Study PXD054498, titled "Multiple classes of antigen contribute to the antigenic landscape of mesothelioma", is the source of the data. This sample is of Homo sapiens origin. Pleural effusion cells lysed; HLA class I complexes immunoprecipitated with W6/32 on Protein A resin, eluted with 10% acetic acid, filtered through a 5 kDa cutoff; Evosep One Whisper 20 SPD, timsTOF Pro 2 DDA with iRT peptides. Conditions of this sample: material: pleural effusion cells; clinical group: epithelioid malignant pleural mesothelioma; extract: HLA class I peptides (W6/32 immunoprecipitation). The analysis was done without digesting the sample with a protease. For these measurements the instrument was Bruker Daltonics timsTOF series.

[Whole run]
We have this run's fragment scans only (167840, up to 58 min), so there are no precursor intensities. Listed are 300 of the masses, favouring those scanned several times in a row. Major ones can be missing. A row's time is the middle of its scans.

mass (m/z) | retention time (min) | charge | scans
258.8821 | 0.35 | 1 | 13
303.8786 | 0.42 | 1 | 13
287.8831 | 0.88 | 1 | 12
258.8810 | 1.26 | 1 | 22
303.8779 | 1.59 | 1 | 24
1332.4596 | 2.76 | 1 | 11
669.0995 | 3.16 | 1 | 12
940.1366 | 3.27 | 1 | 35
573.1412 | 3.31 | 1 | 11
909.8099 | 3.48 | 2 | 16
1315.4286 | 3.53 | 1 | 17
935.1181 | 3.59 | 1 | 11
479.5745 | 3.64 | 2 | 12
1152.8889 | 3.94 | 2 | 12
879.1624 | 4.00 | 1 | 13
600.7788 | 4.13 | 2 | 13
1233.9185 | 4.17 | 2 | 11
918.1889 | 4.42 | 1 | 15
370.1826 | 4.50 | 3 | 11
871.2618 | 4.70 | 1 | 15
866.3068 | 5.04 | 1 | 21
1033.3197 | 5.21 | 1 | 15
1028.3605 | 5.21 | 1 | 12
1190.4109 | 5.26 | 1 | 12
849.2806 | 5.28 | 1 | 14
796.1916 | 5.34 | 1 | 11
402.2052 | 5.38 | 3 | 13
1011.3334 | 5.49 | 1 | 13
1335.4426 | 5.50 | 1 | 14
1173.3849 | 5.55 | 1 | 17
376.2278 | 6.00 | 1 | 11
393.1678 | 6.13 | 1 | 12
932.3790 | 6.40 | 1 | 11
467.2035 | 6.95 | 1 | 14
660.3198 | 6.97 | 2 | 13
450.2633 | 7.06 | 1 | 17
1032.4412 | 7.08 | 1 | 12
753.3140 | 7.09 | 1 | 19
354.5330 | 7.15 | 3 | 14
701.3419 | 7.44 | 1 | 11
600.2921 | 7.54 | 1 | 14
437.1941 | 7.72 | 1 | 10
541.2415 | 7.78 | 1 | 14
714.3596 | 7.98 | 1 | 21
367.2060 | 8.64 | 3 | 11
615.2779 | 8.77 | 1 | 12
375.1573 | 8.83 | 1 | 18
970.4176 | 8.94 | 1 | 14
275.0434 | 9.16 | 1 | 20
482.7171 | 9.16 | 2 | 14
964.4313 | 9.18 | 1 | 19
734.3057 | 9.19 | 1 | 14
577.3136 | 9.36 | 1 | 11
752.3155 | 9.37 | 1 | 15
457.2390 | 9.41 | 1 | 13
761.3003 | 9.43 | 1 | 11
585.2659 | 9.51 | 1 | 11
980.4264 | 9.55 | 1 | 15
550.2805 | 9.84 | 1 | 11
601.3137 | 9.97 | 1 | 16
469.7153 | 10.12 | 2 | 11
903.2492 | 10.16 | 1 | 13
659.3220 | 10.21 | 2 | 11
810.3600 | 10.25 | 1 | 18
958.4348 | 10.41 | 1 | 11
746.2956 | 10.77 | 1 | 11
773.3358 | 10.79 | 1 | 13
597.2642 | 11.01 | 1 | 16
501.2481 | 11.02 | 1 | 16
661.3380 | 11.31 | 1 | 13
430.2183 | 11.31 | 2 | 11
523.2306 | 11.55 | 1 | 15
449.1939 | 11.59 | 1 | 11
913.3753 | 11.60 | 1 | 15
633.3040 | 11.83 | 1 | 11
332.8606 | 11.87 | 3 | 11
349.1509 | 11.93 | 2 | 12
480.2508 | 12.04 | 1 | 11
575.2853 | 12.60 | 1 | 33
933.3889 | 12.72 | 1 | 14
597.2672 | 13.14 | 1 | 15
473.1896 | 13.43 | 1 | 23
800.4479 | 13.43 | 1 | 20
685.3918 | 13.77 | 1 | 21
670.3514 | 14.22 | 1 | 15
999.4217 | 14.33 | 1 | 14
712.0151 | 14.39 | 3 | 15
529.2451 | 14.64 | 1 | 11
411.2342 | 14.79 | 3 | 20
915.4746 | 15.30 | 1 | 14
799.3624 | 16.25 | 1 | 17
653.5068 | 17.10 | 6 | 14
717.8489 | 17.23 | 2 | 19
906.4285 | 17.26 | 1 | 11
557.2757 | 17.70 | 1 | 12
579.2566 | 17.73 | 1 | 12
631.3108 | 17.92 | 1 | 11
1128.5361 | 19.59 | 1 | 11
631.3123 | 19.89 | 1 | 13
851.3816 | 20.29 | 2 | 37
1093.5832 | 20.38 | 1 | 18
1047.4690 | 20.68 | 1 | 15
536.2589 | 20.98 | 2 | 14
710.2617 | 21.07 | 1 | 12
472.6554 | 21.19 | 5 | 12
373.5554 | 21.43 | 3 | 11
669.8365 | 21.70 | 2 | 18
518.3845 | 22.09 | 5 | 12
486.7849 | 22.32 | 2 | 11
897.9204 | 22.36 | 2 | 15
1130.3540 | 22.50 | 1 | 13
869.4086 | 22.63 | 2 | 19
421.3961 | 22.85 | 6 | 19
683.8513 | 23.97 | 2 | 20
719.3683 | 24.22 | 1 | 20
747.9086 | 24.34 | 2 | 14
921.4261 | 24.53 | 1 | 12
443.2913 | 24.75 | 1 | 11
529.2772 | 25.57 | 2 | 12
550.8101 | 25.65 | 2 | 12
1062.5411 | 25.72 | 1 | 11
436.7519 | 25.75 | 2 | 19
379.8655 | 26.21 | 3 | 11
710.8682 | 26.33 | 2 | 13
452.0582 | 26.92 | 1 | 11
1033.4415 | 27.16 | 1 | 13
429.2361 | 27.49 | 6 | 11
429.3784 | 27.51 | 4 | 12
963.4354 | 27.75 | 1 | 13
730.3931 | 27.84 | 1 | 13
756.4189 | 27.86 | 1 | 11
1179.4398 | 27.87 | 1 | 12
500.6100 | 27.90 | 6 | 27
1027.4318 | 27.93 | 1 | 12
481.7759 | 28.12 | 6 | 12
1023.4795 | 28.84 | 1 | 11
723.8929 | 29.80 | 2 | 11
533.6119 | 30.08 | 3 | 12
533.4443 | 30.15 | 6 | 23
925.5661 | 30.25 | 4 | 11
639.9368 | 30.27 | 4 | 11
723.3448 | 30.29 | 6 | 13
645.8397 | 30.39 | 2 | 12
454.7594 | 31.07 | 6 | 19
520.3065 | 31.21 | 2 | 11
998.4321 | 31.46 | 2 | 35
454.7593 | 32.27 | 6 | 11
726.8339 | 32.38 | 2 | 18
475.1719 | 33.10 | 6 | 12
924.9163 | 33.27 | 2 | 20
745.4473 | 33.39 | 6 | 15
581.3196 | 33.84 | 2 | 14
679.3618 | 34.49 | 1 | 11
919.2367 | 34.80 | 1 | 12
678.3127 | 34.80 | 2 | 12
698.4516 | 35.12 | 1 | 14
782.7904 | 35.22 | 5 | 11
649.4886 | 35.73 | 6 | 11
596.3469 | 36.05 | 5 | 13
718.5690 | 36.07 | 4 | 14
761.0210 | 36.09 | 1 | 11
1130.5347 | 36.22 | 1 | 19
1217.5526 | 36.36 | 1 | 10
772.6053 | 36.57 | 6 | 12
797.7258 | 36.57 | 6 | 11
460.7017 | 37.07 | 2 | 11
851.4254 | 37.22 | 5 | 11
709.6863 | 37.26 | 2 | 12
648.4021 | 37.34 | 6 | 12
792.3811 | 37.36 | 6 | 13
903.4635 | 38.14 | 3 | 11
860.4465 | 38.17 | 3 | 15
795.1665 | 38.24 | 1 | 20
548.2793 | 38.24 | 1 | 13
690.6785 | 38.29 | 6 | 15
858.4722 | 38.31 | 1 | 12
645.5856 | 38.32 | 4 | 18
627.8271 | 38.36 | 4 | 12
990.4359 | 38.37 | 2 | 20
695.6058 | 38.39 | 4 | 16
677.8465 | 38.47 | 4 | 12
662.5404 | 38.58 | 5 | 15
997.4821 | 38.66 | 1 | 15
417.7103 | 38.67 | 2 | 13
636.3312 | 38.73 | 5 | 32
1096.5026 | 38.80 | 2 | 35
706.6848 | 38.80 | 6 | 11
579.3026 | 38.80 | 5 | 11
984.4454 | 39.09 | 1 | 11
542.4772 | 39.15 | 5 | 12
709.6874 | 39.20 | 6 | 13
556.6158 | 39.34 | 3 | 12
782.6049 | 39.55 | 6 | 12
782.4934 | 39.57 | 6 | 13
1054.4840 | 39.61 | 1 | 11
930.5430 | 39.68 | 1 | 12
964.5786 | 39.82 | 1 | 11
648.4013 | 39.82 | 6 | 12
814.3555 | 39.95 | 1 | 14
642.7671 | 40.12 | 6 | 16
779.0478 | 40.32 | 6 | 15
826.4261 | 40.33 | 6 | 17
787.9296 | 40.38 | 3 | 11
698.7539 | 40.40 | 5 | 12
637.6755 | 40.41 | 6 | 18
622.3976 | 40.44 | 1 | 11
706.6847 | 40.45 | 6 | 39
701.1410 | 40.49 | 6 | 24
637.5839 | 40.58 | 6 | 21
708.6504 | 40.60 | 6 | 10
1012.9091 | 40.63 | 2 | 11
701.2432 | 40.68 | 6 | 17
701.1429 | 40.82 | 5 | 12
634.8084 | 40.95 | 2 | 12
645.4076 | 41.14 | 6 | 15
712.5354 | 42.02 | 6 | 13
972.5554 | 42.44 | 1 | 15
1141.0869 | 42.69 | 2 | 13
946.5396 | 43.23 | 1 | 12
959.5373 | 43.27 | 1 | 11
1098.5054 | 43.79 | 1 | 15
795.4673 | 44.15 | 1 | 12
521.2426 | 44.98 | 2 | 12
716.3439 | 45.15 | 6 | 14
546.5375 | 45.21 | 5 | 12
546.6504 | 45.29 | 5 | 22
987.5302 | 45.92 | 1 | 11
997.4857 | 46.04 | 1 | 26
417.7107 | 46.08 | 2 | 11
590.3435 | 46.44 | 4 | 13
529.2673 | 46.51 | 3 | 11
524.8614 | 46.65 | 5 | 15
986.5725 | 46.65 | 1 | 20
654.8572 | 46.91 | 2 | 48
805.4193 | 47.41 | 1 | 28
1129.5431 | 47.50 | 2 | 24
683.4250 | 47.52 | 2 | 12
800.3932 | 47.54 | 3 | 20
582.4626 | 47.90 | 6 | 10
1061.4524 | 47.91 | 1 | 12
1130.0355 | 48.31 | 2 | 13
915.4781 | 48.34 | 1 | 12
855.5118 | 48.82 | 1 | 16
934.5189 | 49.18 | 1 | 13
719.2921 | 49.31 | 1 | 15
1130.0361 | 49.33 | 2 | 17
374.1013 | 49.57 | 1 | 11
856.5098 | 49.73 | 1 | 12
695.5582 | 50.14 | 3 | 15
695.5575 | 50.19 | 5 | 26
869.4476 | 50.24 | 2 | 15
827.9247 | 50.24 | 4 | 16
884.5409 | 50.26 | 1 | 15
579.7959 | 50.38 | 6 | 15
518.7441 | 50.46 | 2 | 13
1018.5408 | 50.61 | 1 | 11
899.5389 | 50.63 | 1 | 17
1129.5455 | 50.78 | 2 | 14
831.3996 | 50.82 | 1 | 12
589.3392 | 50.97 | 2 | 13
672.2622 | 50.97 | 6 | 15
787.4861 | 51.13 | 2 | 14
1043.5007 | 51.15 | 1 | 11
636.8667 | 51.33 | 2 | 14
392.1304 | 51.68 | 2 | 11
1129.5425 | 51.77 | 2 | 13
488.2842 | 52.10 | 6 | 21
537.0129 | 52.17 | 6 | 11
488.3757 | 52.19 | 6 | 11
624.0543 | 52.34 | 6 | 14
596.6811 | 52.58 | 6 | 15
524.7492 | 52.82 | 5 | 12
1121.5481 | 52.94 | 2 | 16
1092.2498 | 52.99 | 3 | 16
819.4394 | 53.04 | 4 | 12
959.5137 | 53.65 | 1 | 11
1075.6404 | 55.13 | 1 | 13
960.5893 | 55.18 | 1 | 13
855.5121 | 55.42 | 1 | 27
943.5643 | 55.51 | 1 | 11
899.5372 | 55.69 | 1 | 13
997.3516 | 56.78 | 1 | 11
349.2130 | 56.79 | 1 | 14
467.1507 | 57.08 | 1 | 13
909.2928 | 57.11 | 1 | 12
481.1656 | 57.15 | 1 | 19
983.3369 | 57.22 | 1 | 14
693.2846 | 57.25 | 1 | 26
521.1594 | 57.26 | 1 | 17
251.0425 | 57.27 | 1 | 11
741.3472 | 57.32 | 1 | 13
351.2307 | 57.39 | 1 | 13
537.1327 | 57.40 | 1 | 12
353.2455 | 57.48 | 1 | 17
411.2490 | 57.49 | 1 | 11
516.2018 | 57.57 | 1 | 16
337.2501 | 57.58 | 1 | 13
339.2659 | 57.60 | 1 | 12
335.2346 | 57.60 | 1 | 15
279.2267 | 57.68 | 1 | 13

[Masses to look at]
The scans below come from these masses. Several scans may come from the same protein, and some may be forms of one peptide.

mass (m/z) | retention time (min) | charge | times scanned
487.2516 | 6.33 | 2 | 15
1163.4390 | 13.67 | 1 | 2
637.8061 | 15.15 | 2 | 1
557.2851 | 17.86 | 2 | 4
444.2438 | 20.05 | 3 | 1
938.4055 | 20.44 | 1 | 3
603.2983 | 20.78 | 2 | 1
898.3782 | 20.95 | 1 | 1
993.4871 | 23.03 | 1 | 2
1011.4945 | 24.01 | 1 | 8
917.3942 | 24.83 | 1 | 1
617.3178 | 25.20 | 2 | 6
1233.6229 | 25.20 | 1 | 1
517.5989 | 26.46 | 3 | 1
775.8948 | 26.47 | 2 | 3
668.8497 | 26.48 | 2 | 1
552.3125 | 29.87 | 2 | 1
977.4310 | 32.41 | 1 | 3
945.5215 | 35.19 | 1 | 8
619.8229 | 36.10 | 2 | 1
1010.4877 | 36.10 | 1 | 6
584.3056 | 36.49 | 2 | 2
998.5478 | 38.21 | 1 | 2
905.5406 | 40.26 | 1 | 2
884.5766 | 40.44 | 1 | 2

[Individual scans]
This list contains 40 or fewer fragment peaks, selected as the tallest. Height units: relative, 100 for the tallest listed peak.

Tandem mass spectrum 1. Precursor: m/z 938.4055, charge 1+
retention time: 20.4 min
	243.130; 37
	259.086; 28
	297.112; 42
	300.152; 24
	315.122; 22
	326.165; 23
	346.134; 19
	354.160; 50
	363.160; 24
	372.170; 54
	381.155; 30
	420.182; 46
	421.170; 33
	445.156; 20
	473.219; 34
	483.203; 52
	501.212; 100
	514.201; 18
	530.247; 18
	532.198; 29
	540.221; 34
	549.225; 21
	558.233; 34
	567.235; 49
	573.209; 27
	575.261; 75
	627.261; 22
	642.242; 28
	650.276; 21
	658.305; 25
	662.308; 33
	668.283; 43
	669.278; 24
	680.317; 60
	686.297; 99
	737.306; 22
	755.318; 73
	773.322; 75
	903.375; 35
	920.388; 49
Matched peaks: 567.24 -> y5; 680.32 -> y6 +L; 259.09 -> b2 +EE; 372.17 -> b3 +L; 501.21 -> b4 +E; 558.23 -> b5 +G; 686.30 -> b6 +Q; 773.32 -> b7 +S; 363.16 -> y3-H2O; 420.18 -> y4-H2O; 421.17 -> y4-NH3; 549.23 -> y5-H2O; 662.31 -> y6-H2O; 483.20 -> b4-H2O; 540.22 -> b5-H2O; 668.28 -> b6-H2O; 755.32 -> b7-H2O; 473.22 -> a4; 530.25 -> a5; 658.31 -> a6; 920.39 -> precursor-H2O; 243.13 -> int. EL; 297.11 -> int. EGQ-H2O; 300.15 -> int. LEG; 315.12 -> int. EGQ; 669.28 -> b6-H2O 13C
Top candidate: EELEGQSF
Assignment confidence: confident
Close rivals: none found
Source protein: GTPase IMAP family member 7 (GIMAP7, Q8NHV1)

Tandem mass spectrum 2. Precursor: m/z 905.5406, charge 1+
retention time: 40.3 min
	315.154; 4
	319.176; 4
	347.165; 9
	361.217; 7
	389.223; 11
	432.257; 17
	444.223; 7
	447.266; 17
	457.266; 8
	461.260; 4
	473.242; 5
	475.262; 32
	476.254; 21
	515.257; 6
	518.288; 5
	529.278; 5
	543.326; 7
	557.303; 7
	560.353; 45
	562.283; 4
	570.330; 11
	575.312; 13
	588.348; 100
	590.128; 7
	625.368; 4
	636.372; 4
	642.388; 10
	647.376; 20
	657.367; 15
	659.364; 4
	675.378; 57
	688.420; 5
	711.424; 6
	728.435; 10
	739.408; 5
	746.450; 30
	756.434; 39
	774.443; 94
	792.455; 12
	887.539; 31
Matched peaks: 475.26 -> b5; 588.35 -> b6 +I; 675.38 -> b7 +S; 774.44 -> b8 +V; 560.35 -> y5-H2O; 688.42 -> y7-H2O; 457.27 -> b5-H2O; 570.33 -> b6-H2O; 657.37 -> b7-H2O; 756.43 -> b8-H2O; 447.27 -> a5; 746.45 -> a8; 887.54 -> precursor-H2O; 389.22 -> int. AGFI
Top candidate: KAAGFISVL
Assignment confidence: confident
Close rivals: none found
Source protein: Solute carrier family 2, facilitated glucose transporter member 5 (SLC2A5, P22732)

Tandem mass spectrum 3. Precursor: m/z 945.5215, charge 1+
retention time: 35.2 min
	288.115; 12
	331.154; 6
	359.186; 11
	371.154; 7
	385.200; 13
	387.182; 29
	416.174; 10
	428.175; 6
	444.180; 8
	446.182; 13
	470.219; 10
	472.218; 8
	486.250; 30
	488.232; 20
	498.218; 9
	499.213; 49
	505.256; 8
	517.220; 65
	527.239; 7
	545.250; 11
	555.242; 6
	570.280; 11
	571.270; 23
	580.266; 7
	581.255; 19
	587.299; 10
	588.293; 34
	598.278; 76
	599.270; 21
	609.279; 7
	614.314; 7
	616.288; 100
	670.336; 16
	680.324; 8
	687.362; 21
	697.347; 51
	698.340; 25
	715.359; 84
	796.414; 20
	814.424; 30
Matched peaks: 331.15 -> b3 +TQT; 446.18 -> b4 +D; 517.22 -> b5 +A; 616.29 -> b6 +V; 715.36 -> b7 +V; 814.42 -> b8 +V; 428.18 -> b4-H2O; 499.21 -> b5-H2O; 598.28 -> b6-H2O; 599.27 -> b6-NH3; 697.35 -> b7-H2O; 698.34 -> b7-NH3; 796.41 -> b8-H2O; 588.29 -> a6; 687.36 -> a7; 288.12 -> int. TDA; 385.20 -> int. DAVV; 387.18 -> int. TDAV; 416.17 -> int. QTDA
Top candidate: TQTDAVVVL
Assignment confidence: confident
Close rivals: none found
Source protein: Zinc finger protein 710 (ZNF710, Q8N1W2)

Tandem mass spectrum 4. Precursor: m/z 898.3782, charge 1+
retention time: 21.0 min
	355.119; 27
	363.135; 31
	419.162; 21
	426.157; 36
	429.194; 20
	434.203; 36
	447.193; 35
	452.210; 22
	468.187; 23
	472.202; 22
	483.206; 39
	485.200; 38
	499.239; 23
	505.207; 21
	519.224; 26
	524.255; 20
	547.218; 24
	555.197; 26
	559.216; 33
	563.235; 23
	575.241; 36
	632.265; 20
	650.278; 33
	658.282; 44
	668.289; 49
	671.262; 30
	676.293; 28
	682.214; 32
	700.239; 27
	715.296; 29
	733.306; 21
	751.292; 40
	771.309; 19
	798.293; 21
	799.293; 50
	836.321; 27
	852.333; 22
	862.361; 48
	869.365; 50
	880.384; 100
Matched peaks: 452.21 -> y5; 668.29 -> y7 +SE; 447.19 -> b4; 575.24 -> b6 +AG; 676.29 -> b7 +T; 733.31 -> b8 +G; 434.20 -> y5-H2O; 563.24 -> y6-H2O; 650.28 -> y7-H2O; 429.19 -> b4-H2O; 658.28 -> b7-H2O; 715.30 -> b8-H2O; 880.38 -> precursor-H2O
Top candidate: MVSEAGTGF
Assignment confidence: fairly confident
Close rivals: none found
Source protein: Large ribosomal subunit protein bL33m (MRPL33, O75394)

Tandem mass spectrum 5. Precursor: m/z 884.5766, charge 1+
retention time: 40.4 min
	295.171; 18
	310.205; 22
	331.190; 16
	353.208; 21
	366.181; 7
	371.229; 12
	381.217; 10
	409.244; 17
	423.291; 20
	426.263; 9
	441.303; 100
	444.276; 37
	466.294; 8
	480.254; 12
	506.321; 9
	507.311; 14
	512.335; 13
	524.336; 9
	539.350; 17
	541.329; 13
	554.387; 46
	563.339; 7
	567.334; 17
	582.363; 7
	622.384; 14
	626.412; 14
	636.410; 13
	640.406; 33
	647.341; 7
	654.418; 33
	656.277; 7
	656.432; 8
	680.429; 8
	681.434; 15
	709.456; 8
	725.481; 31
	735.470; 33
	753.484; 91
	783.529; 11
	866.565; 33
Matched peaks: 441.30 -> y4; 554.39 -> y5 +L; 783.53 -> y7 +KT; 331.19 -> b3 +TKT; 444.28 -> b4 +L; 541.33 -> b5 +P; 654.42 -> b6 +L; 753.48 -> b7 +V; 423.29 -> y4-H2O; 426.26 -> b4-H2O; 636.41 -> b6-H2O; 735.47 -> b7-H2O; 626.41 -> a6; 725.48 -> a7; 866.57 -> precursor-H2O; 310.21 -> int. PLV
Top candidate: TKTLPLVL
Assignment confidence: confident
Close rivals: none found
Source protein: PHD finger protein 21A (PHF21A, Q96BD5)

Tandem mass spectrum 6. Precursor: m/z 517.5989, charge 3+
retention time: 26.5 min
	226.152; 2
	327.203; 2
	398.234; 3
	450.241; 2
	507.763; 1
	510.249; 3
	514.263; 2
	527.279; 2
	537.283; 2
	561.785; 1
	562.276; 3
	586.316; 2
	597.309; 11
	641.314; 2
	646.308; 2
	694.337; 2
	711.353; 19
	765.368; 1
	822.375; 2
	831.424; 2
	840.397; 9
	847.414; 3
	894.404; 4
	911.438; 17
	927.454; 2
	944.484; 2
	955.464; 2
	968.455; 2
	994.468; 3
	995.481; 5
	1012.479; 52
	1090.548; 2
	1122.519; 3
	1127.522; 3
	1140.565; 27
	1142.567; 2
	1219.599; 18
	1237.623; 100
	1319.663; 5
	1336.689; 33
Matched peaks: 450.24 -> y3 +RQF; 597.31 -> y4 +F; 711.35 -> y5 +N; 840.40 -> y6 +E; 911.44 -> y7 +A; 1012.48 -> y8 +T; 1140.57 -> y9 +K; 1237.62 -> y10 +P; 1336.69 -> y11 +V; 822.38 -> y6-H2O; 894.40 -> y7-NH3; 994.47 -> y8-H2O; 561.79 -> y9-H2O++; 562.28 -> y9-NH3++; 1219.60 -> y10-H2O; 1319.66 -> y11-NH3; 226.15 -> int. PK; 327.20 -> int. PKT; 398.23 -> int. PKTA; 527.28 -> int. PKTAE; 641.31 -> int. PKTAEN
Top candidate: DVVPKTAENFRQF
Assignment confidence: confident
Close rivals: none found
Source protein: Peptidyl-prolyl cis-trans isomerase H (PPIH, O43447)

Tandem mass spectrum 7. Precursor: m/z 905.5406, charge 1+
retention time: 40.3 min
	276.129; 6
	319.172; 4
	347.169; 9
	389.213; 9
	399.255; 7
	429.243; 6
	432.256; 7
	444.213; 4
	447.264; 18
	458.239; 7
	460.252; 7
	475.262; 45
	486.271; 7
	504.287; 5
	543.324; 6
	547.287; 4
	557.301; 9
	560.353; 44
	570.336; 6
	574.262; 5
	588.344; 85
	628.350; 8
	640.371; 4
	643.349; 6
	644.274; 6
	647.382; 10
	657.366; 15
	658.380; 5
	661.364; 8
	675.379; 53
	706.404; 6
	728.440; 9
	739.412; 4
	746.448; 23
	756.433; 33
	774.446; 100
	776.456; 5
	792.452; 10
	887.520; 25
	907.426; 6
Same precursor as scan 2 and at about the same time. Shared peaks include scan 2's b5, b6, b7 and b8.
Matched peaks: 706.40 -> y7; 475.26 -> b5; 588.34 -> b6 +I; 675.38 -> b7 +S; 774.45 -> b8 +V; 458.24 -> b5-NH3; 570.34 -> b6-H2O; 657.37 -> b7-H2O; 756.43 -> b8-H2O; 447.26 -> a5; 560.35 -> a6; 647.38 -> a7; 746.45 -> a8; 887.52 -> precursor-H2O; 276.13 -> int. AGF; 347.17 -> int. AAGF; 389.21 -> int. AGFI; 658.38 -> b7-H2O 13C
Top candidate: KAAGFISVL
Assignment confidence: confident
Close rivals: none found
Source protein: Solute carrier family 2, facilitated glucose transporter member 5 (SLC2A5, P22732)

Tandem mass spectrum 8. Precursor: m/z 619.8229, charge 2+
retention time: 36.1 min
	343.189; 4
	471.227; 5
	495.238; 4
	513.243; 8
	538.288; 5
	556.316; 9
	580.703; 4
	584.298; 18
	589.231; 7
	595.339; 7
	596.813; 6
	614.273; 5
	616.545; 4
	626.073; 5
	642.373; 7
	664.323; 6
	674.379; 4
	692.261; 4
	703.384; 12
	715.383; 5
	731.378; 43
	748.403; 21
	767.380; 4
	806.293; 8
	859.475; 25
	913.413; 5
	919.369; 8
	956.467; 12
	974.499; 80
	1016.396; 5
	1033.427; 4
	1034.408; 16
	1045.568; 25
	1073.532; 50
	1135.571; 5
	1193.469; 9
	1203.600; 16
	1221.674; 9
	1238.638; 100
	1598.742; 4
Matched peaks: 471.23 -> b4; 731.38 -> b6 +IF; 859.48 -> b7 +K; 974.50 -> b8 +D; 703.38 -> a6; 1238.64 -> precursor; 343.19 -> int. KDV
Top candidate: AERNIFKDVF
Assignment confidence: confident
Close rivals: none found
Source protein: GTPase IMAP family member 7 (GIMAP7, Q8NHV1)

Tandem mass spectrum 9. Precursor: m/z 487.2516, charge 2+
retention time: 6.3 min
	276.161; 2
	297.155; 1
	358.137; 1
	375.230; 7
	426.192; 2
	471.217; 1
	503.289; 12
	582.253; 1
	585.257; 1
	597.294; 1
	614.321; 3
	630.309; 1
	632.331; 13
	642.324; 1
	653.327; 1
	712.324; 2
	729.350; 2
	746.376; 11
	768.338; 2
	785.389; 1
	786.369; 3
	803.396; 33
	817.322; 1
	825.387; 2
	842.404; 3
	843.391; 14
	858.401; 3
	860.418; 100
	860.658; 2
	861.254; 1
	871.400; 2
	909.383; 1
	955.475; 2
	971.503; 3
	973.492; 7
Matched peaks: 503.29 -> y5; 632.33 -> y6 +E; 746.38 -> y7 +N; 860.42 -> y8 +N; 471.22 -> b4; 842.40 -> b8; 614.32 -> y6-H2O; 729.35 -> y7-NH3; 843.39 -> y8-NH3; 825.39 -> b8-NH3; 973.49 -> precursor; 358.14 -> int. NNE
Top candidate: LNNEGSLNL
Assignment confidence: fairly confident
Close rivals: LNENQVRT, doubtful
Source protein: Serine/threonine-protein kinase MRCK alpha (CDC42BPA, Q5VT25)

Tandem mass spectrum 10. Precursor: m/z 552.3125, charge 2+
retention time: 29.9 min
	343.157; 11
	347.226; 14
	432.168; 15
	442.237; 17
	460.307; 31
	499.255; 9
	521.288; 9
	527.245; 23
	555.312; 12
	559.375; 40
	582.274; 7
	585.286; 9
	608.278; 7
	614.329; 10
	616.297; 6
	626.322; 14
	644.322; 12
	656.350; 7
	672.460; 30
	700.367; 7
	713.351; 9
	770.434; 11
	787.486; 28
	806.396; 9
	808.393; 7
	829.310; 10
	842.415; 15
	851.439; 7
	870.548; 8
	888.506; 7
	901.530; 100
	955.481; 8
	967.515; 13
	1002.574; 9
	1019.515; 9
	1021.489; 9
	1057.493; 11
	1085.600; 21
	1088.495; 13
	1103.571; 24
Matched peaks: 347.23 -> y3 +SKL; 460.31 -> y4 +I; 559.38 -> y5 +V; 672.46 -> y6 +I; 787.49 -> y7 +D; 901.53 -> y8 +N; 1002.57 -> y9 +T; 432.17 -> b4; 644.32 -> b6 +IV; 527.25 -> b5-H2O; 343.16 -> int. NDI
Top candidate: TTNDIVISKL
Assignment confidence: confident
Close rivals: none found
Source protein: Protein Red (IK, Q13123)

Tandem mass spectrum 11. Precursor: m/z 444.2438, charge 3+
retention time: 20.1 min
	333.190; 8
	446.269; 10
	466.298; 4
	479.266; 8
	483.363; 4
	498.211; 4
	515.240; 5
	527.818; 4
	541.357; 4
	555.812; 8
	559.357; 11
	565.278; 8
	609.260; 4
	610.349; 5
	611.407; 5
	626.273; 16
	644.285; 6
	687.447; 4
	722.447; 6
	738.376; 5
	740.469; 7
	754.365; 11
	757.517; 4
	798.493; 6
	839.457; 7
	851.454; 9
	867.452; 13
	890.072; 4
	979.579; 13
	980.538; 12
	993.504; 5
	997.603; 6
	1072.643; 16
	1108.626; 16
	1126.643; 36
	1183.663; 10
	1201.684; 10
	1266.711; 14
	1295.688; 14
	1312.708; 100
Matched peaks: 333.19 -> y2 +KW; 446.27 -> y3 +L; 559.36 -> y4 +L; 687.45 -> y5 +K; 1072.64 -> y8 +EKQ; 1201.68 -> y9 +E; 644.29 -> b5; 1126.64 -> b9; 527.82 -> y8-H2O++; 498.21 -> b4-H2O; 626.27 -> b5-H2O; 754.37 -> b6-H2O; 867.45 -> b7-H2O; 980.54 -> b8-H2O; 1108.63 -> b9-H2O; 483.36 -> int. KLLK; 515.24 -> int. EEKQ
Top candidate: EEEKQKLLKW
Assignment confidence: confident
Close rivals: none found
Source protein: PHD finger protein 21A (PHF21A, Q96BD5)

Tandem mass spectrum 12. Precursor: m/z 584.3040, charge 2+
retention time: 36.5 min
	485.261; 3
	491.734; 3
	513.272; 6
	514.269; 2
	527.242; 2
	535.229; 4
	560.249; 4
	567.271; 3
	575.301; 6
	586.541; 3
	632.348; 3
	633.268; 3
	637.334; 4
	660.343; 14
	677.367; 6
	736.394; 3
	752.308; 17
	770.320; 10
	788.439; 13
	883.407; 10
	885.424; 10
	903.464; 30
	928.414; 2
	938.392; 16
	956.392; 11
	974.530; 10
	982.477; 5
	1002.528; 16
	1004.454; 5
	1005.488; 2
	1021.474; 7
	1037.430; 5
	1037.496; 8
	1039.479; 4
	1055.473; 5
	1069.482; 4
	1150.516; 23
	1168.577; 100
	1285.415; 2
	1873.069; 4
Against scan 8, this peptide measures about 71.04 Da lighter. Moved by the same mass: that scan's b6 to 660.34 (b5 here), b7 to 788.44 (b6 here), b8 to 903.46 (b7 here).
Matched peaks: 513.27 -> b4; 660.34 -> b5 +F; 788.44 -> b6 +K; 903.46 -> b7 +D; 1002.53 -> b8 +V; 637.33 -> y5-H2O; 632.35 -> a5; 974.53 -> a8; 575.30 -> precursor-H2O++; 514.27 -> b4 13C
Top candidate: ERNIFKDVF
Assignment confidence: confident
Close rivals: none found
Source protein: GTPase IMAP family member 7 (GIMAP7, Q8NHV1)

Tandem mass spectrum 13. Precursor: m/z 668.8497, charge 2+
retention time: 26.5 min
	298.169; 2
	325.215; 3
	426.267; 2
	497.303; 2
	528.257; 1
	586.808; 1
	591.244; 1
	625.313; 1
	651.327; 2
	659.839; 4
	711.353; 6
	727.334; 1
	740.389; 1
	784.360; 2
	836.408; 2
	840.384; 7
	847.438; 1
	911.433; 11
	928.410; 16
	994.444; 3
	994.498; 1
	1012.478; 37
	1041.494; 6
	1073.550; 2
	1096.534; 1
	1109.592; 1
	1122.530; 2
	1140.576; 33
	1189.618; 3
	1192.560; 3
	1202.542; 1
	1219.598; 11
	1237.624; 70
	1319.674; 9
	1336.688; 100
Compared with scan 6, this peptide measures about 214.09 Da lighter. Recurring here: scan 6's y5, y6, y7, y8, y9 and y10.
Matched peaks: 711.35 -> y5; 840.38 -> y6 +E; 911.43 -> y7 +A; 1012.48 -> y8 +T; 1140.58 -> y9 +K; 1237.62 -> y10 +P; 325.22 -> b3 +VPK; 426.27 -> b4 +T; 497.30 -> b5 +A; 740.39 -> b7 +EN; 1219.60 -> y10-H2O; 659.84 -> precursor-H2O++; 1336.69 -> precursor
Top candidate: VPKTAENFRQF
Assignment confidence: confident
Close rivals: none found
Source protein: Peptidyl-prolyl cis-trans isomerase H (PPIH, O43447)

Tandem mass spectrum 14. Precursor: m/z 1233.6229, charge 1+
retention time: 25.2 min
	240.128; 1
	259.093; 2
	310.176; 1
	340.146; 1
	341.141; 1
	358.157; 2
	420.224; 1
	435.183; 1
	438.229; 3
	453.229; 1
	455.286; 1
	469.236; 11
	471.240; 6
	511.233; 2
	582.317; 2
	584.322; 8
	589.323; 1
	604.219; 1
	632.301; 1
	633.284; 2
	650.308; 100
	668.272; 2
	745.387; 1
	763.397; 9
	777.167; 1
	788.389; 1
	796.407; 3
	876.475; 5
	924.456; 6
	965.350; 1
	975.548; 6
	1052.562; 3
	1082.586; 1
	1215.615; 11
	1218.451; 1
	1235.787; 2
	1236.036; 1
Matched peaks: 310.18 -> y2 +KY; 438.23 -> y3 +Q; 650.31 -> y5 +PD; 763.40 -> y6 +I; 876.48 -> y7 +L; 975.55 -> y8 +V; 259.09 -> b2 +EE; 358.16 -> b3 +V; 471.24 -> b4 +L; 584.32 -> b5 +I; 796.41 -> b7 +PD; 924.46 -> b8 +Q; 1052.56 -> b9 +K; 420.22 -> y3-H2O; 632.30 -> y5-H2O; 633.28 -> y5-NH3; 745.39 -> y6-H2O; 1215.62 -> precursor-H2O; 341.14 -> int. PDQ; 455.29 -> int. EVLI; 469.24 -> int. PDQK
Top candidate: EEVLIPDQKY
Assignment confidence: confident
Close rivals: none found
Source protein: F-box/LRR-repeat protein 3 (FBXL3, Q9UKT7)

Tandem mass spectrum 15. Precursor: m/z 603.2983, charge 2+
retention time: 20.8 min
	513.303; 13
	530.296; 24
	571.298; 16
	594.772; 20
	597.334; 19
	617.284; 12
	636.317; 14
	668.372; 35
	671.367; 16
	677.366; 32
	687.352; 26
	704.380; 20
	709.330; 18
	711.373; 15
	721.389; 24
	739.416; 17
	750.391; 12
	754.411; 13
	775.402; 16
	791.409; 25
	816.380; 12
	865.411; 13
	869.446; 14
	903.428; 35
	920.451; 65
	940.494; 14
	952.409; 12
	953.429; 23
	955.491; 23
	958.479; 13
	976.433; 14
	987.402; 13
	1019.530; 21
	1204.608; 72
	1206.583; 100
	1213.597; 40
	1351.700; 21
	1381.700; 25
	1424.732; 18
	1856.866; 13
Matched peaks: no ion series assigned
Top candidate: unassigned

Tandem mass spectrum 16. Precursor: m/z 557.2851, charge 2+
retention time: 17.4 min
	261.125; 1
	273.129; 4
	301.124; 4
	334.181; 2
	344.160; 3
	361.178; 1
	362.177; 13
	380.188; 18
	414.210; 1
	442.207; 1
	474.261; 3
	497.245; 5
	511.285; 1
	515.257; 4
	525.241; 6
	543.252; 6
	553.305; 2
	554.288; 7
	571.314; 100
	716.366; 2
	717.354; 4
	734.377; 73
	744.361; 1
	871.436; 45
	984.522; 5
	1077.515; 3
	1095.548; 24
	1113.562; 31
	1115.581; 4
Matched peaks: 361.18 -> y3 +GER; 474.26 -> y4 +L; 571.31 -> y5 +P; 734.38 -> y6 +Y; 871.44 -> y7 +H; 984.52 -> y8 +L; 380.19 -> b3 +ELH; 543.25 -> b4 +Y; 344.16 -> y3-NH3; 553.31 -> y5-H2O; 554.29 -> y5-NH3; 716.37 -> y6-H2O; 717.35 -> y6-NH3; 362.18 -> b3-H2O; 525.24 -> b4-H2O; 515.26 -> a4; 1113.56 -> precursor; 261.13 -> int. YP; 273.13 -> int. HY-CO; 301.12 -> int. HY; 414.21 -> int. LHY
Top candidate: ELHYPLGER
Assignment confidence: confident
Close rivals: none found
Source protein: Reticulocalbin-2 (RCN2, Q14257)

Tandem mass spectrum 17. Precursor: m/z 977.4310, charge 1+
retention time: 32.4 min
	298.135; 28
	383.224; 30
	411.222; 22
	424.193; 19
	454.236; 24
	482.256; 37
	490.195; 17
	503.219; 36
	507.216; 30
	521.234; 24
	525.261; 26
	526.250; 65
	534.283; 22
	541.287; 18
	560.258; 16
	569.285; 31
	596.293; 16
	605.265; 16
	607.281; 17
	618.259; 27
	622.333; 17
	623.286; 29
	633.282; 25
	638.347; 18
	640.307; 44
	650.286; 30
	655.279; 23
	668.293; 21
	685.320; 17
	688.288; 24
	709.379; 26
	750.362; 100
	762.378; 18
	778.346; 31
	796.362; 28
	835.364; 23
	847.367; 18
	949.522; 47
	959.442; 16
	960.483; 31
Matched peaks: 688.29 -> y6; 835.36 -> y7 +F; 521.23 -> b6; 668.29 -> b7 +F; 796.36 -> b8 +Q; 503.22 -> b6-H2O; 650.29 -> b7-H2O; 778.35 -> b8-H2O; 640.31 -> a7; 959.44 -> precursor-H2O
Top candidate: AAFGSSFQY
Assignment confidence: fairly confident
Close rivals: none found
Source protein: Solute carrier family 2, facilitated glucose transporter member 5 (SLC2A5, P22732)

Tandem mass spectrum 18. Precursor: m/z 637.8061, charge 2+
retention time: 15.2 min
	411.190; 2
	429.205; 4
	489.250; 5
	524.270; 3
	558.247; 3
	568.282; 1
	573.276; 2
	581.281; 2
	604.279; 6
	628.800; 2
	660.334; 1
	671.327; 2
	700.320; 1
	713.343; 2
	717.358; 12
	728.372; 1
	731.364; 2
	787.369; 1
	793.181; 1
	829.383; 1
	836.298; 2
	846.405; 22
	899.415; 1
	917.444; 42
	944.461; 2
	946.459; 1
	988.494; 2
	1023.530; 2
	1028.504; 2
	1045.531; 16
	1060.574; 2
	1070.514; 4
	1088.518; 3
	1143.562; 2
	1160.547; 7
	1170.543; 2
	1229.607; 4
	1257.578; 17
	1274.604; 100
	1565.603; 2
Matched peaks: 489.25 -> y3 +RQW; 604.28 -> y4 +D; 717.36 -> y5 +L; 846.41 -> y6 +E; 917.44 -> y7 +A; 1045.53 -> y8 +K; 1160.55 -> y9 +D; 429.21 -> b4; 558.25 -> b5 +E; 671.33 -> b6 +L; 1070.51 -> b9 +DRQ; 700.32 -> y5-NH3; 829.38 -> y6-NH3; 899.42 -> y7-H2O; 1028.50 -> y8-NH3; 411.19 -> b4-H2O; 628.80 -> precursor-H2O++; 1274.60 -> precursor
Top candidate: NDKAELDRQW
Assignment confidence: confident
Close rivals: none found
Source protein: Protein Red (IK, Q13123)

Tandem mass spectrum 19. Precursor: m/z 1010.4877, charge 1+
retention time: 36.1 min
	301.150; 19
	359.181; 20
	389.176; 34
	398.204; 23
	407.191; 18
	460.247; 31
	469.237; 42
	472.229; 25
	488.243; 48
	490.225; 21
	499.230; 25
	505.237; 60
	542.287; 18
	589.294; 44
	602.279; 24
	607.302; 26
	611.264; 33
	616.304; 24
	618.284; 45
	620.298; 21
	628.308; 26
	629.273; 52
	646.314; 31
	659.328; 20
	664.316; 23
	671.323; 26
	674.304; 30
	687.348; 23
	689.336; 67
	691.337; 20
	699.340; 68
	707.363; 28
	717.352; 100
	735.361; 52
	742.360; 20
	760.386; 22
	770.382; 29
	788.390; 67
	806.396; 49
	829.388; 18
Matched peaks: 505.24 -> y5; 691.34 -> y7 +SV; 407.19 -> b4; 607.30 -> b6 +VT; 664.32 -> b7 +G; 735.36 -> b8 +A; 806.40 -> b9 +A; 488.24 -> b5-H2O; 589.29 -> b6-H2O; 646.31 -> b7-H2O; 717.35 -> b8-H2O; 788.39 -> b9-H2O; 707.36 -> a8; 301.15 -> int. TGAA
Top candidate: FTASVTGAAW
Assignment confidence: confident
Close rivals: none found
Source protein: Transmembrane reductase CYB561D2 (CYB561D2, O14569)

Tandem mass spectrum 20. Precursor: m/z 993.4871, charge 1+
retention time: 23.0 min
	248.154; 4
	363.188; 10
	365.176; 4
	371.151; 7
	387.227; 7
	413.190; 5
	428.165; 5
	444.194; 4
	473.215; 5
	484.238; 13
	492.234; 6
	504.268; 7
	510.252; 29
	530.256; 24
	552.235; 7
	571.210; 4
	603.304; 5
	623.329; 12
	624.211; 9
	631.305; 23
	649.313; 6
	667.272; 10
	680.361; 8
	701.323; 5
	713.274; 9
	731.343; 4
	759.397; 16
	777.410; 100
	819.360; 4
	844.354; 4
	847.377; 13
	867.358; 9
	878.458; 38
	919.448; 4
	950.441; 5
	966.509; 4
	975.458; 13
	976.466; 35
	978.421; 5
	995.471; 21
Matched peaks: 363.19 -> y3 +DTK; 510.25 -> y4 +F; 623.33 -> y5 +L; 680.36 -> y6 +G; 777.41 -> y7 +P; 878.46 -> y8 +T; 371.15 -> b4; 484.24 -> b5 +L; 631.31 -> b6 +F; 847.38 -> b8 +DT; 759.40 -> y7-H2O; 603.30 -> a6; 976.47 -> precursor-NH3; 530.26 -> int. PGLFD
Top candidate: DTPGLFDTK
Assignment confidence: confident
Close rivals: none found
Source protein: GTPase IMAP family member 7 (GIMAP7, Q8NHV1)

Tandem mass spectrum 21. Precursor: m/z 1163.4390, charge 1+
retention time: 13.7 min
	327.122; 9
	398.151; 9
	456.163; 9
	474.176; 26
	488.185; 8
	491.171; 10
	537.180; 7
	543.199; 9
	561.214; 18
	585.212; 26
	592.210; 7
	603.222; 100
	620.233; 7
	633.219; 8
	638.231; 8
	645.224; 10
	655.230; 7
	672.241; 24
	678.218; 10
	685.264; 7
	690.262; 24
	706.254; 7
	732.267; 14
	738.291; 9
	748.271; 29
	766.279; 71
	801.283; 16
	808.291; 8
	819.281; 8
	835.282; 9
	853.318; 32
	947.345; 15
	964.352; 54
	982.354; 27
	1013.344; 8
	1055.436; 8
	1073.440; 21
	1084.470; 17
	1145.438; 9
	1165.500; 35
Matched peaks: 398.15 -> y3 +SEY; 561.21 -> y4 +Y; 690.26 -> y5 +E; 819.28 -> y6 +E; 947.35 -> y7 +Q; 474.18 -> b4; 603.22 -> b5 +E; 766.28 -> b6 +Y; 853.32 -> b7 +S; 982.35 -> b8 +E; 543.20 -> y4-H2O; 672.24 -> y5-H2O; 801.28 -> y6-H2O; 456.16 -> b4-H2O; 585.21 -> b5-H2O; 748.27 -> b6-H2O; 835.28 -> b7-H2O; 964.35 -> b8-H2O; 738.29 -> a6; 1145.44 -> precursor-H2O
Top candidate: DTQEEYSEY
Assignment confidence: confident
Close rivals: none found
Source protein: Protein Red (IK, Q13123)

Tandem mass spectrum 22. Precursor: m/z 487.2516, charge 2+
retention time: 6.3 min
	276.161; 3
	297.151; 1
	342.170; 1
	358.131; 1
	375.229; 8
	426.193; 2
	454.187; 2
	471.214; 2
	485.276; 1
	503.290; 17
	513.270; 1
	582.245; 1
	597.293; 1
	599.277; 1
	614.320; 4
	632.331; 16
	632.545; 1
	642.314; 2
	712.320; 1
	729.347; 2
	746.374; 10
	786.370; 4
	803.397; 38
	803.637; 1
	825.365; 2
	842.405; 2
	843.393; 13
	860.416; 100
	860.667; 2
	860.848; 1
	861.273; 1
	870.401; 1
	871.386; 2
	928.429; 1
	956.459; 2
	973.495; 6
The same precursor as scan 9 and at about the same time. The peaks in common include scan 9's b4, b8, y5, y6, y7 and y8.
Matched peaks: 503.29 -> y5; 632.33 -> y6 +E; 746.37 -> y7 +N; 860.42 -> y8 +N; 471.21 -> b4; 842.41 -> b8; 485.28 -> y5-H2O; 614.32 -> y6-H2O; 729.35 -> y7-NH3; 843.39 -> y8-NH3; 454.19 -> b4-NH3; 825.37 -> b8-NH3; 973.50 -> precursor
Top candidate: LNNEGSLNL
Assignment confidence: fairly confident
Close rivals: LNENQVRT, doubtful
Source protein: Serine/threonine-protein kinase MRCK alpha (CDC42BPA, Q5VT25)

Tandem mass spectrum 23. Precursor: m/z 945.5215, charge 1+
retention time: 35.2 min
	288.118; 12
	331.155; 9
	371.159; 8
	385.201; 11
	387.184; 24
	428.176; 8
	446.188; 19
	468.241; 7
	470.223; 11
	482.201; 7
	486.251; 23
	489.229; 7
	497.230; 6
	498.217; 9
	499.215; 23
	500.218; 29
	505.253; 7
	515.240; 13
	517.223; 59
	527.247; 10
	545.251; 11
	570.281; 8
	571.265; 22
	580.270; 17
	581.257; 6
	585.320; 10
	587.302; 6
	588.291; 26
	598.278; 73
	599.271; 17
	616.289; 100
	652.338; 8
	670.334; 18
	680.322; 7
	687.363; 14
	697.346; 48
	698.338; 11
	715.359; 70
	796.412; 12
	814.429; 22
Same precursor as scan 3 and at about the same time. Shared peaks include scan 3's b3, b4, b5, b6, b7 and b8.
Matched peaks: 331.16 -> b3 +TQT; 446.19 -> b4 +D; 517.22 -> b5 +A; 616.29 -> b6 +V; 715.36 -> b7 +V; 814.43 -> b8 +V; 428.18 -> b4-H2O; 499.22 -> b5-H2O; 598.28 -> b6-H2O; 599.27 -> b6-NH3; 697.35 -> b7-H2O; 698.34 -> b7-NH3; 796.41 -> b8-H2O; 489.23 -> a5; 588.29 -> a6; 687.36 -> a7; 288.12 -> int. TDA; 385.20 -> int. DAVV; 387.18 -> int. TDAV
Top candidate: TQTDAVVVL
Assignment confidence: confident
Close rivals: none found
Source protein: Zinc finger protein 710 (ZNF710, Q8N1W2)

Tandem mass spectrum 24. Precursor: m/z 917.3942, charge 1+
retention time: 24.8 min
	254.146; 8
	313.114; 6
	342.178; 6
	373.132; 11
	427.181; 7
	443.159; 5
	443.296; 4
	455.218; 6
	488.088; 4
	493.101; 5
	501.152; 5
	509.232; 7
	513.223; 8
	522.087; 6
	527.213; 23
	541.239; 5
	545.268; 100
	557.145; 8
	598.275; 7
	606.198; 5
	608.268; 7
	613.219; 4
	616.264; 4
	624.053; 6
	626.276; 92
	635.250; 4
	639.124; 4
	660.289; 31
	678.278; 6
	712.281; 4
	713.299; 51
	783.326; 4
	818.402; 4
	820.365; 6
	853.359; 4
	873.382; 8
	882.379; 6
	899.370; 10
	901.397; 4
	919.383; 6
Matched peaks: 545.27 -> y5; 660.29 -> y6 +D; 373.13 -> b4; 527.21 -> b6 +PG; 626.28 -> b7 +V; 713.30 -> b8 +S; 608.27 -> b7-H2O; 598.28 -> a7; 899.37 -> precursor-H2O; 254.15 -> int. PGV
Top candidate: AEGDPGVSW
Assignment confidence: confident
Close rivals: none found
Source protein: BCL-6 corepressor-like protein 1 (BCORL1, Q5H9F3)

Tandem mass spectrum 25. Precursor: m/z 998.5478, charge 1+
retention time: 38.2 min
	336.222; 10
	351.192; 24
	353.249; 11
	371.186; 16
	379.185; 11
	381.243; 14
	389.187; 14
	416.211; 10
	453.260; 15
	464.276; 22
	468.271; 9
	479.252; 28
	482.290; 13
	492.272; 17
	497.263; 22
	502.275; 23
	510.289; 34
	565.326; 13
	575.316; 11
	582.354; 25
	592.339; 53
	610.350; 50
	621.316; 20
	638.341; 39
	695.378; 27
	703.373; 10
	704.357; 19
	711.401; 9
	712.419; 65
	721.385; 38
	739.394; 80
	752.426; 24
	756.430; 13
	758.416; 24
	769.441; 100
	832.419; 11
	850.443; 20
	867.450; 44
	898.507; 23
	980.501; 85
Matched peaks: 712.42 -> y6; 769.44 -> y7 +G; 497.26 -> b5; 610.35 -> b6 +L; 739.39 -> b7 +E; 867.45 -> b8 +Q; 371.19 -> y3-H2O; 479.25 -> b5-H2O; 592.34 -> b6-H2O; 721.39 -> b7-H2O; 582.35 -> a6; 711.40 -> a7; 381.24 -> int. GPIL; 453.26 -> int. PILE
Top candidate: TQGPILEQL
Assignment confidence: confident
Close rivals: none found
Source protein: GRB10-interacting GYF protein 1 (GIGYF1, O75420)

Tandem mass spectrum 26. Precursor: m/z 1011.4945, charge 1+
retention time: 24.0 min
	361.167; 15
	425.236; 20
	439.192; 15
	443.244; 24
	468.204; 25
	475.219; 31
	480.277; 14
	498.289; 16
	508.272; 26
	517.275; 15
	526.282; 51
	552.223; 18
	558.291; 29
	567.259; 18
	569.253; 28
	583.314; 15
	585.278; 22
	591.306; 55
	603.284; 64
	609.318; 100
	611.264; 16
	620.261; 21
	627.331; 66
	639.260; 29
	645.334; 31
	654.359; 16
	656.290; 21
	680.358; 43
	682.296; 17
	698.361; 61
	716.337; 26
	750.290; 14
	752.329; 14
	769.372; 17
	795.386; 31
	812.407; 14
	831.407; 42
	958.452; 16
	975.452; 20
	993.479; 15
Matched peaks: 468.20 -> y4; 569.25 -> y5 +T; 656.29 -> y6 +S; 769.37 -> y7 +I; 443.24 -> b4; 645.33 -> b6 +TT; 552.22 -> y5-NH3; 639.26 -> y6-NH3; 752.33 -> y7-NH3; 425.24 -> b4-H2O; 526.28 -> b5-H2O; 627.33 -> b6-H2O; 698.36 -> b7-H2O; 812.41 -> b8-H2O; 993.48 -> precursor-H2O; 361.17 -> int. STTA
Top candidate: ELISTTANY
Assignment confidence: confident
Close rivals: none found
Source protein: Protein Red (IK, Q13123)

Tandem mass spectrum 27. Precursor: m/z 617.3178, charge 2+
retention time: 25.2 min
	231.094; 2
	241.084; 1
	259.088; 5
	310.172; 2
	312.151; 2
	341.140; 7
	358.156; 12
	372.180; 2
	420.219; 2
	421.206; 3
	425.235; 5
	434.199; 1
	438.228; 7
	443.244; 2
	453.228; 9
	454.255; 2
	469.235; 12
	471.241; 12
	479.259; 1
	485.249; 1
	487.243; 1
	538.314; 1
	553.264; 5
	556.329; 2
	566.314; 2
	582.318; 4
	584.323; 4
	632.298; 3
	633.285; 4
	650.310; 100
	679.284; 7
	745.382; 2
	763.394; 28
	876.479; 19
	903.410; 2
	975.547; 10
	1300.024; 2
Same neutral mass as scan 14, at another charge and at about the same time. The peaks in common include scan 14's b4, b5, y2, y3, y5, y6, y7 and y8.
Matched peaks: 310.17 -> y2 +KY; 438.23 -> y3 +Q; 553.26 -> y4 +D; 650.31 -> y5 +P; 763.39 -> y6 +I; 876.48 -> y7 +L; 975.55 -> y8 +V; 259.09 -> b2 +EE; 358.16 -> b3 +V; 471.24 -> b4 +L; 584.32 -> b5 +I; 420.22 -> y3-H2O; 421.21 -> y3-NH3; 632.30 -> y5-H2O; 633.29 -> y5-NH3; 745.38 -> y6-H2O; 479.26 -> y8-H2O++; 241.08 -> b2-H2O; 453.23 -> b4-H2O; 566.31 -> b5-H2O; 231.09 -> a2; 443.24 -> a4; 556.33 -> a5; 341.14 -> int. PDQ; 372.18 -> int. DQK; 469.24 -> int. PDQK
Top candidate: EEVLIPDQKY
Assignment confidence: confident
Close rivals: none found
Source protein: F-box/LRR-repeat protein 3 (FBXL3, Q9UKT7)

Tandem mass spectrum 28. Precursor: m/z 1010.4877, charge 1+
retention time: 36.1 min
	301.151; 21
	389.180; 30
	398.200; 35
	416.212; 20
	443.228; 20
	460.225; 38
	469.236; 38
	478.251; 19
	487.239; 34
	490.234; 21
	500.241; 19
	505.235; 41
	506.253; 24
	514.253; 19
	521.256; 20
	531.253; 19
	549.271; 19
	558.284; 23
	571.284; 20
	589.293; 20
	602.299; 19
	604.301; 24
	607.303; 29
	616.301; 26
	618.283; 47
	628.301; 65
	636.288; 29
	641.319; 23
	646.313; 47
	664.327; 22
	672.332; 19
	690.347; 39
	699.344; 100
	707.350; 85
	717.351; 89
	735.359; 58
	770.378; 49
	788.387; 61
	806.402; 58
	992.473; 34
Same precursor as scan 19 and at about the same time. Shared peaks include that scan's b6, b7, b8, b9 and y5.
Matched peaks: 505.24 -> y5; 604.30 -> y6 +V; 506.25 -> b5; 607.30 -> b6 +T; 664.33 -> b7 +G; 735.36 -> b8 +A; 806.40 -> b9 +A; 589.29 -> b6-H2O; 646.31 -> b7-H2O; 717.35 -> b8-H2O; 788.39 -> b9-H2O; 992.47 -> precursor-H2O; 301.15 -> int. TGAA
Top candidate: FTASVTGAAW
Assignment confidence: confident
Close rivals: none found
Source protein: Transmembrane reductase CYB561D2 (CYB561D2, O14569)

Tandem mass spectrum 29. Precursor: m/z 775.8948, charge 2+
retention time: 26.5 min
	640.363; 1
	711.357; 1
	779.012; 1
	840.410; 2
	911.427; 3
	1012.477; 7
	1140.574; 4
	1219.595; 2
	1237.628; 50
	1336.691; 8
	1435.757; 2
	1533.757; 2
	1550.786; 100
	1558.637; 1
Same neutral mass as scan 6, at another charge and at about the same time. Recurring here: that scan's y5, y7, y8, y9, y10 and y11.
Matched peaks: 711.36 -> y5; 911.43 -> y7 +AE; 1012.48 -> y8 +T; 1140.57 -> y9 +K; 1237.63 -> y10 +P; 1336.69 -> y11 +V; 1435.76 -> y12 +V; 640.36 -> b6; 1550.79 -> precursor
Top candidate: DVVPKTAENFRQF
Assignment confidence: confident
Close rivals: none found
Source protein: Peptidyl-prolyl cis-trans isomerase H (PPIH, O43447)

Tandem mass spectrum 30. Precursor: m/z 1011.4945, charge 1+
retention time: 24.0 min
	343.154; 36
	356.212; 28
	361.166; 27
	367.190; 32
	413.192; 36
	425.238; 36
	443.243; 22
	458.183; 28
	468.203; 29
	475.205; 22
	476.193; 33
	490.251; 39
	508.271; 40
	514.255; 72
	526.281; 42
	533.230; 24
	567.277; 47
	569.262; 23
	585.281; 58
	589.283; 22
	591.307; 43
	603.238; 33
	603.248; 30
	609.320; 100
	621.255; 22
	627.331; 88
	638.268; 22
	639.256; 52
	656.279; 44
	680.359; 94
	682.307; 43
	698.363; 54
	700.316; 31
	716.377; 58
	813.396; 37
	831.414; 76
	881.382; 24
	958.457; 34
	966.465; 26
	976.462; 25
Same precursor as scan 26 and at about the same time. Recurring here: scan 26's b4, y4 and y6.
Matched peaks: 468.20 -> y4; 656.28 -> y6 +ST; 356.21 -> b3 +ELI; 443.24 -> b4 +S; 716.38 -> b7 +TTA; 638.27 -> y6-H2O; 639.26 -> y6-NH3; 425.24 -> b4-H2O; 526.28 -> b5-H2O; 627.33 -> b6-H2O; 698.36 -> b7-H2O; 813.40 -> b8-NH3; 361.17 -> int. STTA
Top candidate: ELISTTANY
Assignment confidence: confident
Close rivals: none found
Source protein: Protein Red (IK, Q13123)

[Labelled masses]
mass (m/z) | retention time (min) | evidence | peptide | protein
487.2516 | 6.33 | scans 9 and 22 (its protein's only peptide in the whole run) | LNNEGSLNL | CDC42BPA (rests on one peptide)
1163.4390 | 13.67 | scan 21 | DTQEEYSEY | IK
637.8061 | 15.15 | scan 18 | NDKAELDRQW | IK
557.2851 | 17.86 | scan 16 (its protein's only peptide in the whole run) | ELHYPLGER | RCN2 (rests on one peptide)
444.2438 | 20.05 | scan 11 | EEEKQKLLKW | PHF21A
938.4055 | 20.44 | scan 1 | EELEGQSF | GIMAP7
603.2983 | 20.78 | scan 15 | unlabelled | -
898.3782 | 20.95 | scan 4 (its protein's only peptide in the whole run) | MVSEAGTGF | MRPL33 (rests on one peptide)
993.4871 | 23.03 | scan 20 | DTPGLFDTK | GIMAP7
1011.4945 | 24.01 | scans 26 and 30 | ELISTTANY | IK
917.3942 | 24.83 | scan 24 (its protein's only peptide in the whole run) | AEGDPGVSW | BCORL1 (rests on one peptide)
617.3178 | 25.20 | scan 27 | EEVLIPDQKY | FBXL3
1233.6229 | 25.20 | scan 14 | EEVLIPDQKY | FBXL3
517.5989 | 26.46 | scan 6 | DVVPKTAENFRQF | PPIH
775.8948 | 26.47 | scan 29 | DVVPKTAENFRQF | PPIH
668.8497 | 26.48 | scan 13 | VPKTAENFRQF | PPIH
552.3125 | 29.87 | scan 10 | TTNDIVISKL | IK
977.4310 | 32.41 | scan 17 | AAFGSSFQY | SLC2A5
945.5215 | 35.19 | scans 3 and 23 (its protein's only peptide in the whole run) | TQTDAVVVL | ZNF710 (rests on one peptide)
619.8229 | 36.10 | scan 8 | AERNIFKDVF | GIMAP7
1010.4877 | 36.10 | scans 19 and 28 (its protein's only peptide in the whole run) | FTASVTGAAW | CYB561D2 (rests on one peptide)
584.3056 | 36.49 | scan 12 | ERNIFKDVF | GIMAP7
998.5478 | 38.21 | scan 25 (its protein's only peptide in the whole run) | TQGPILEQL | GIGYF1 (rests on one peptide)
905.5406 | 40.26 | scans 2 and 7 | KAAGFISVL | SLC2A5
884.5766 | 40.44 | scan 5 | TKTLPLVL | PHF21A

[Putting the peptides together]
- Scans 1, 8, 12 and 20: 4 peptides of GTPase IMAP family member 7 (GIMAP7, Q8NHV1). These scans cover residues 63-71, 135-142 and 268-277 of its 300 residues.
- Scans 2, 7 and 17: 2 peptides of Solute carrier family 2, facilitated glucose transporter member 5 (SLC2A5, P22732). These scans cover residues 24-32 and 258-266 of its 501 residues.
- Scans 5 and 11: 2 peptides of PHD finger protein 21A (PHF21A, Q96BD5). These scans cover residues 131-138 and 563-572 of its 680 residues.
- Scans 6, 13 and 29: 2 peptides of Peptidyl-prolyl cis-trans isomerase H (PPIH, O43447). These scans cover residues 34-46 of its 177 residues.
- Scans 10, 18, 21, 26 and 30: 4 peptides of Protein Red (IK, Q13123). These scans cover residues 118-126, 273-282, 484-492 and 523-532 of its 557 residues.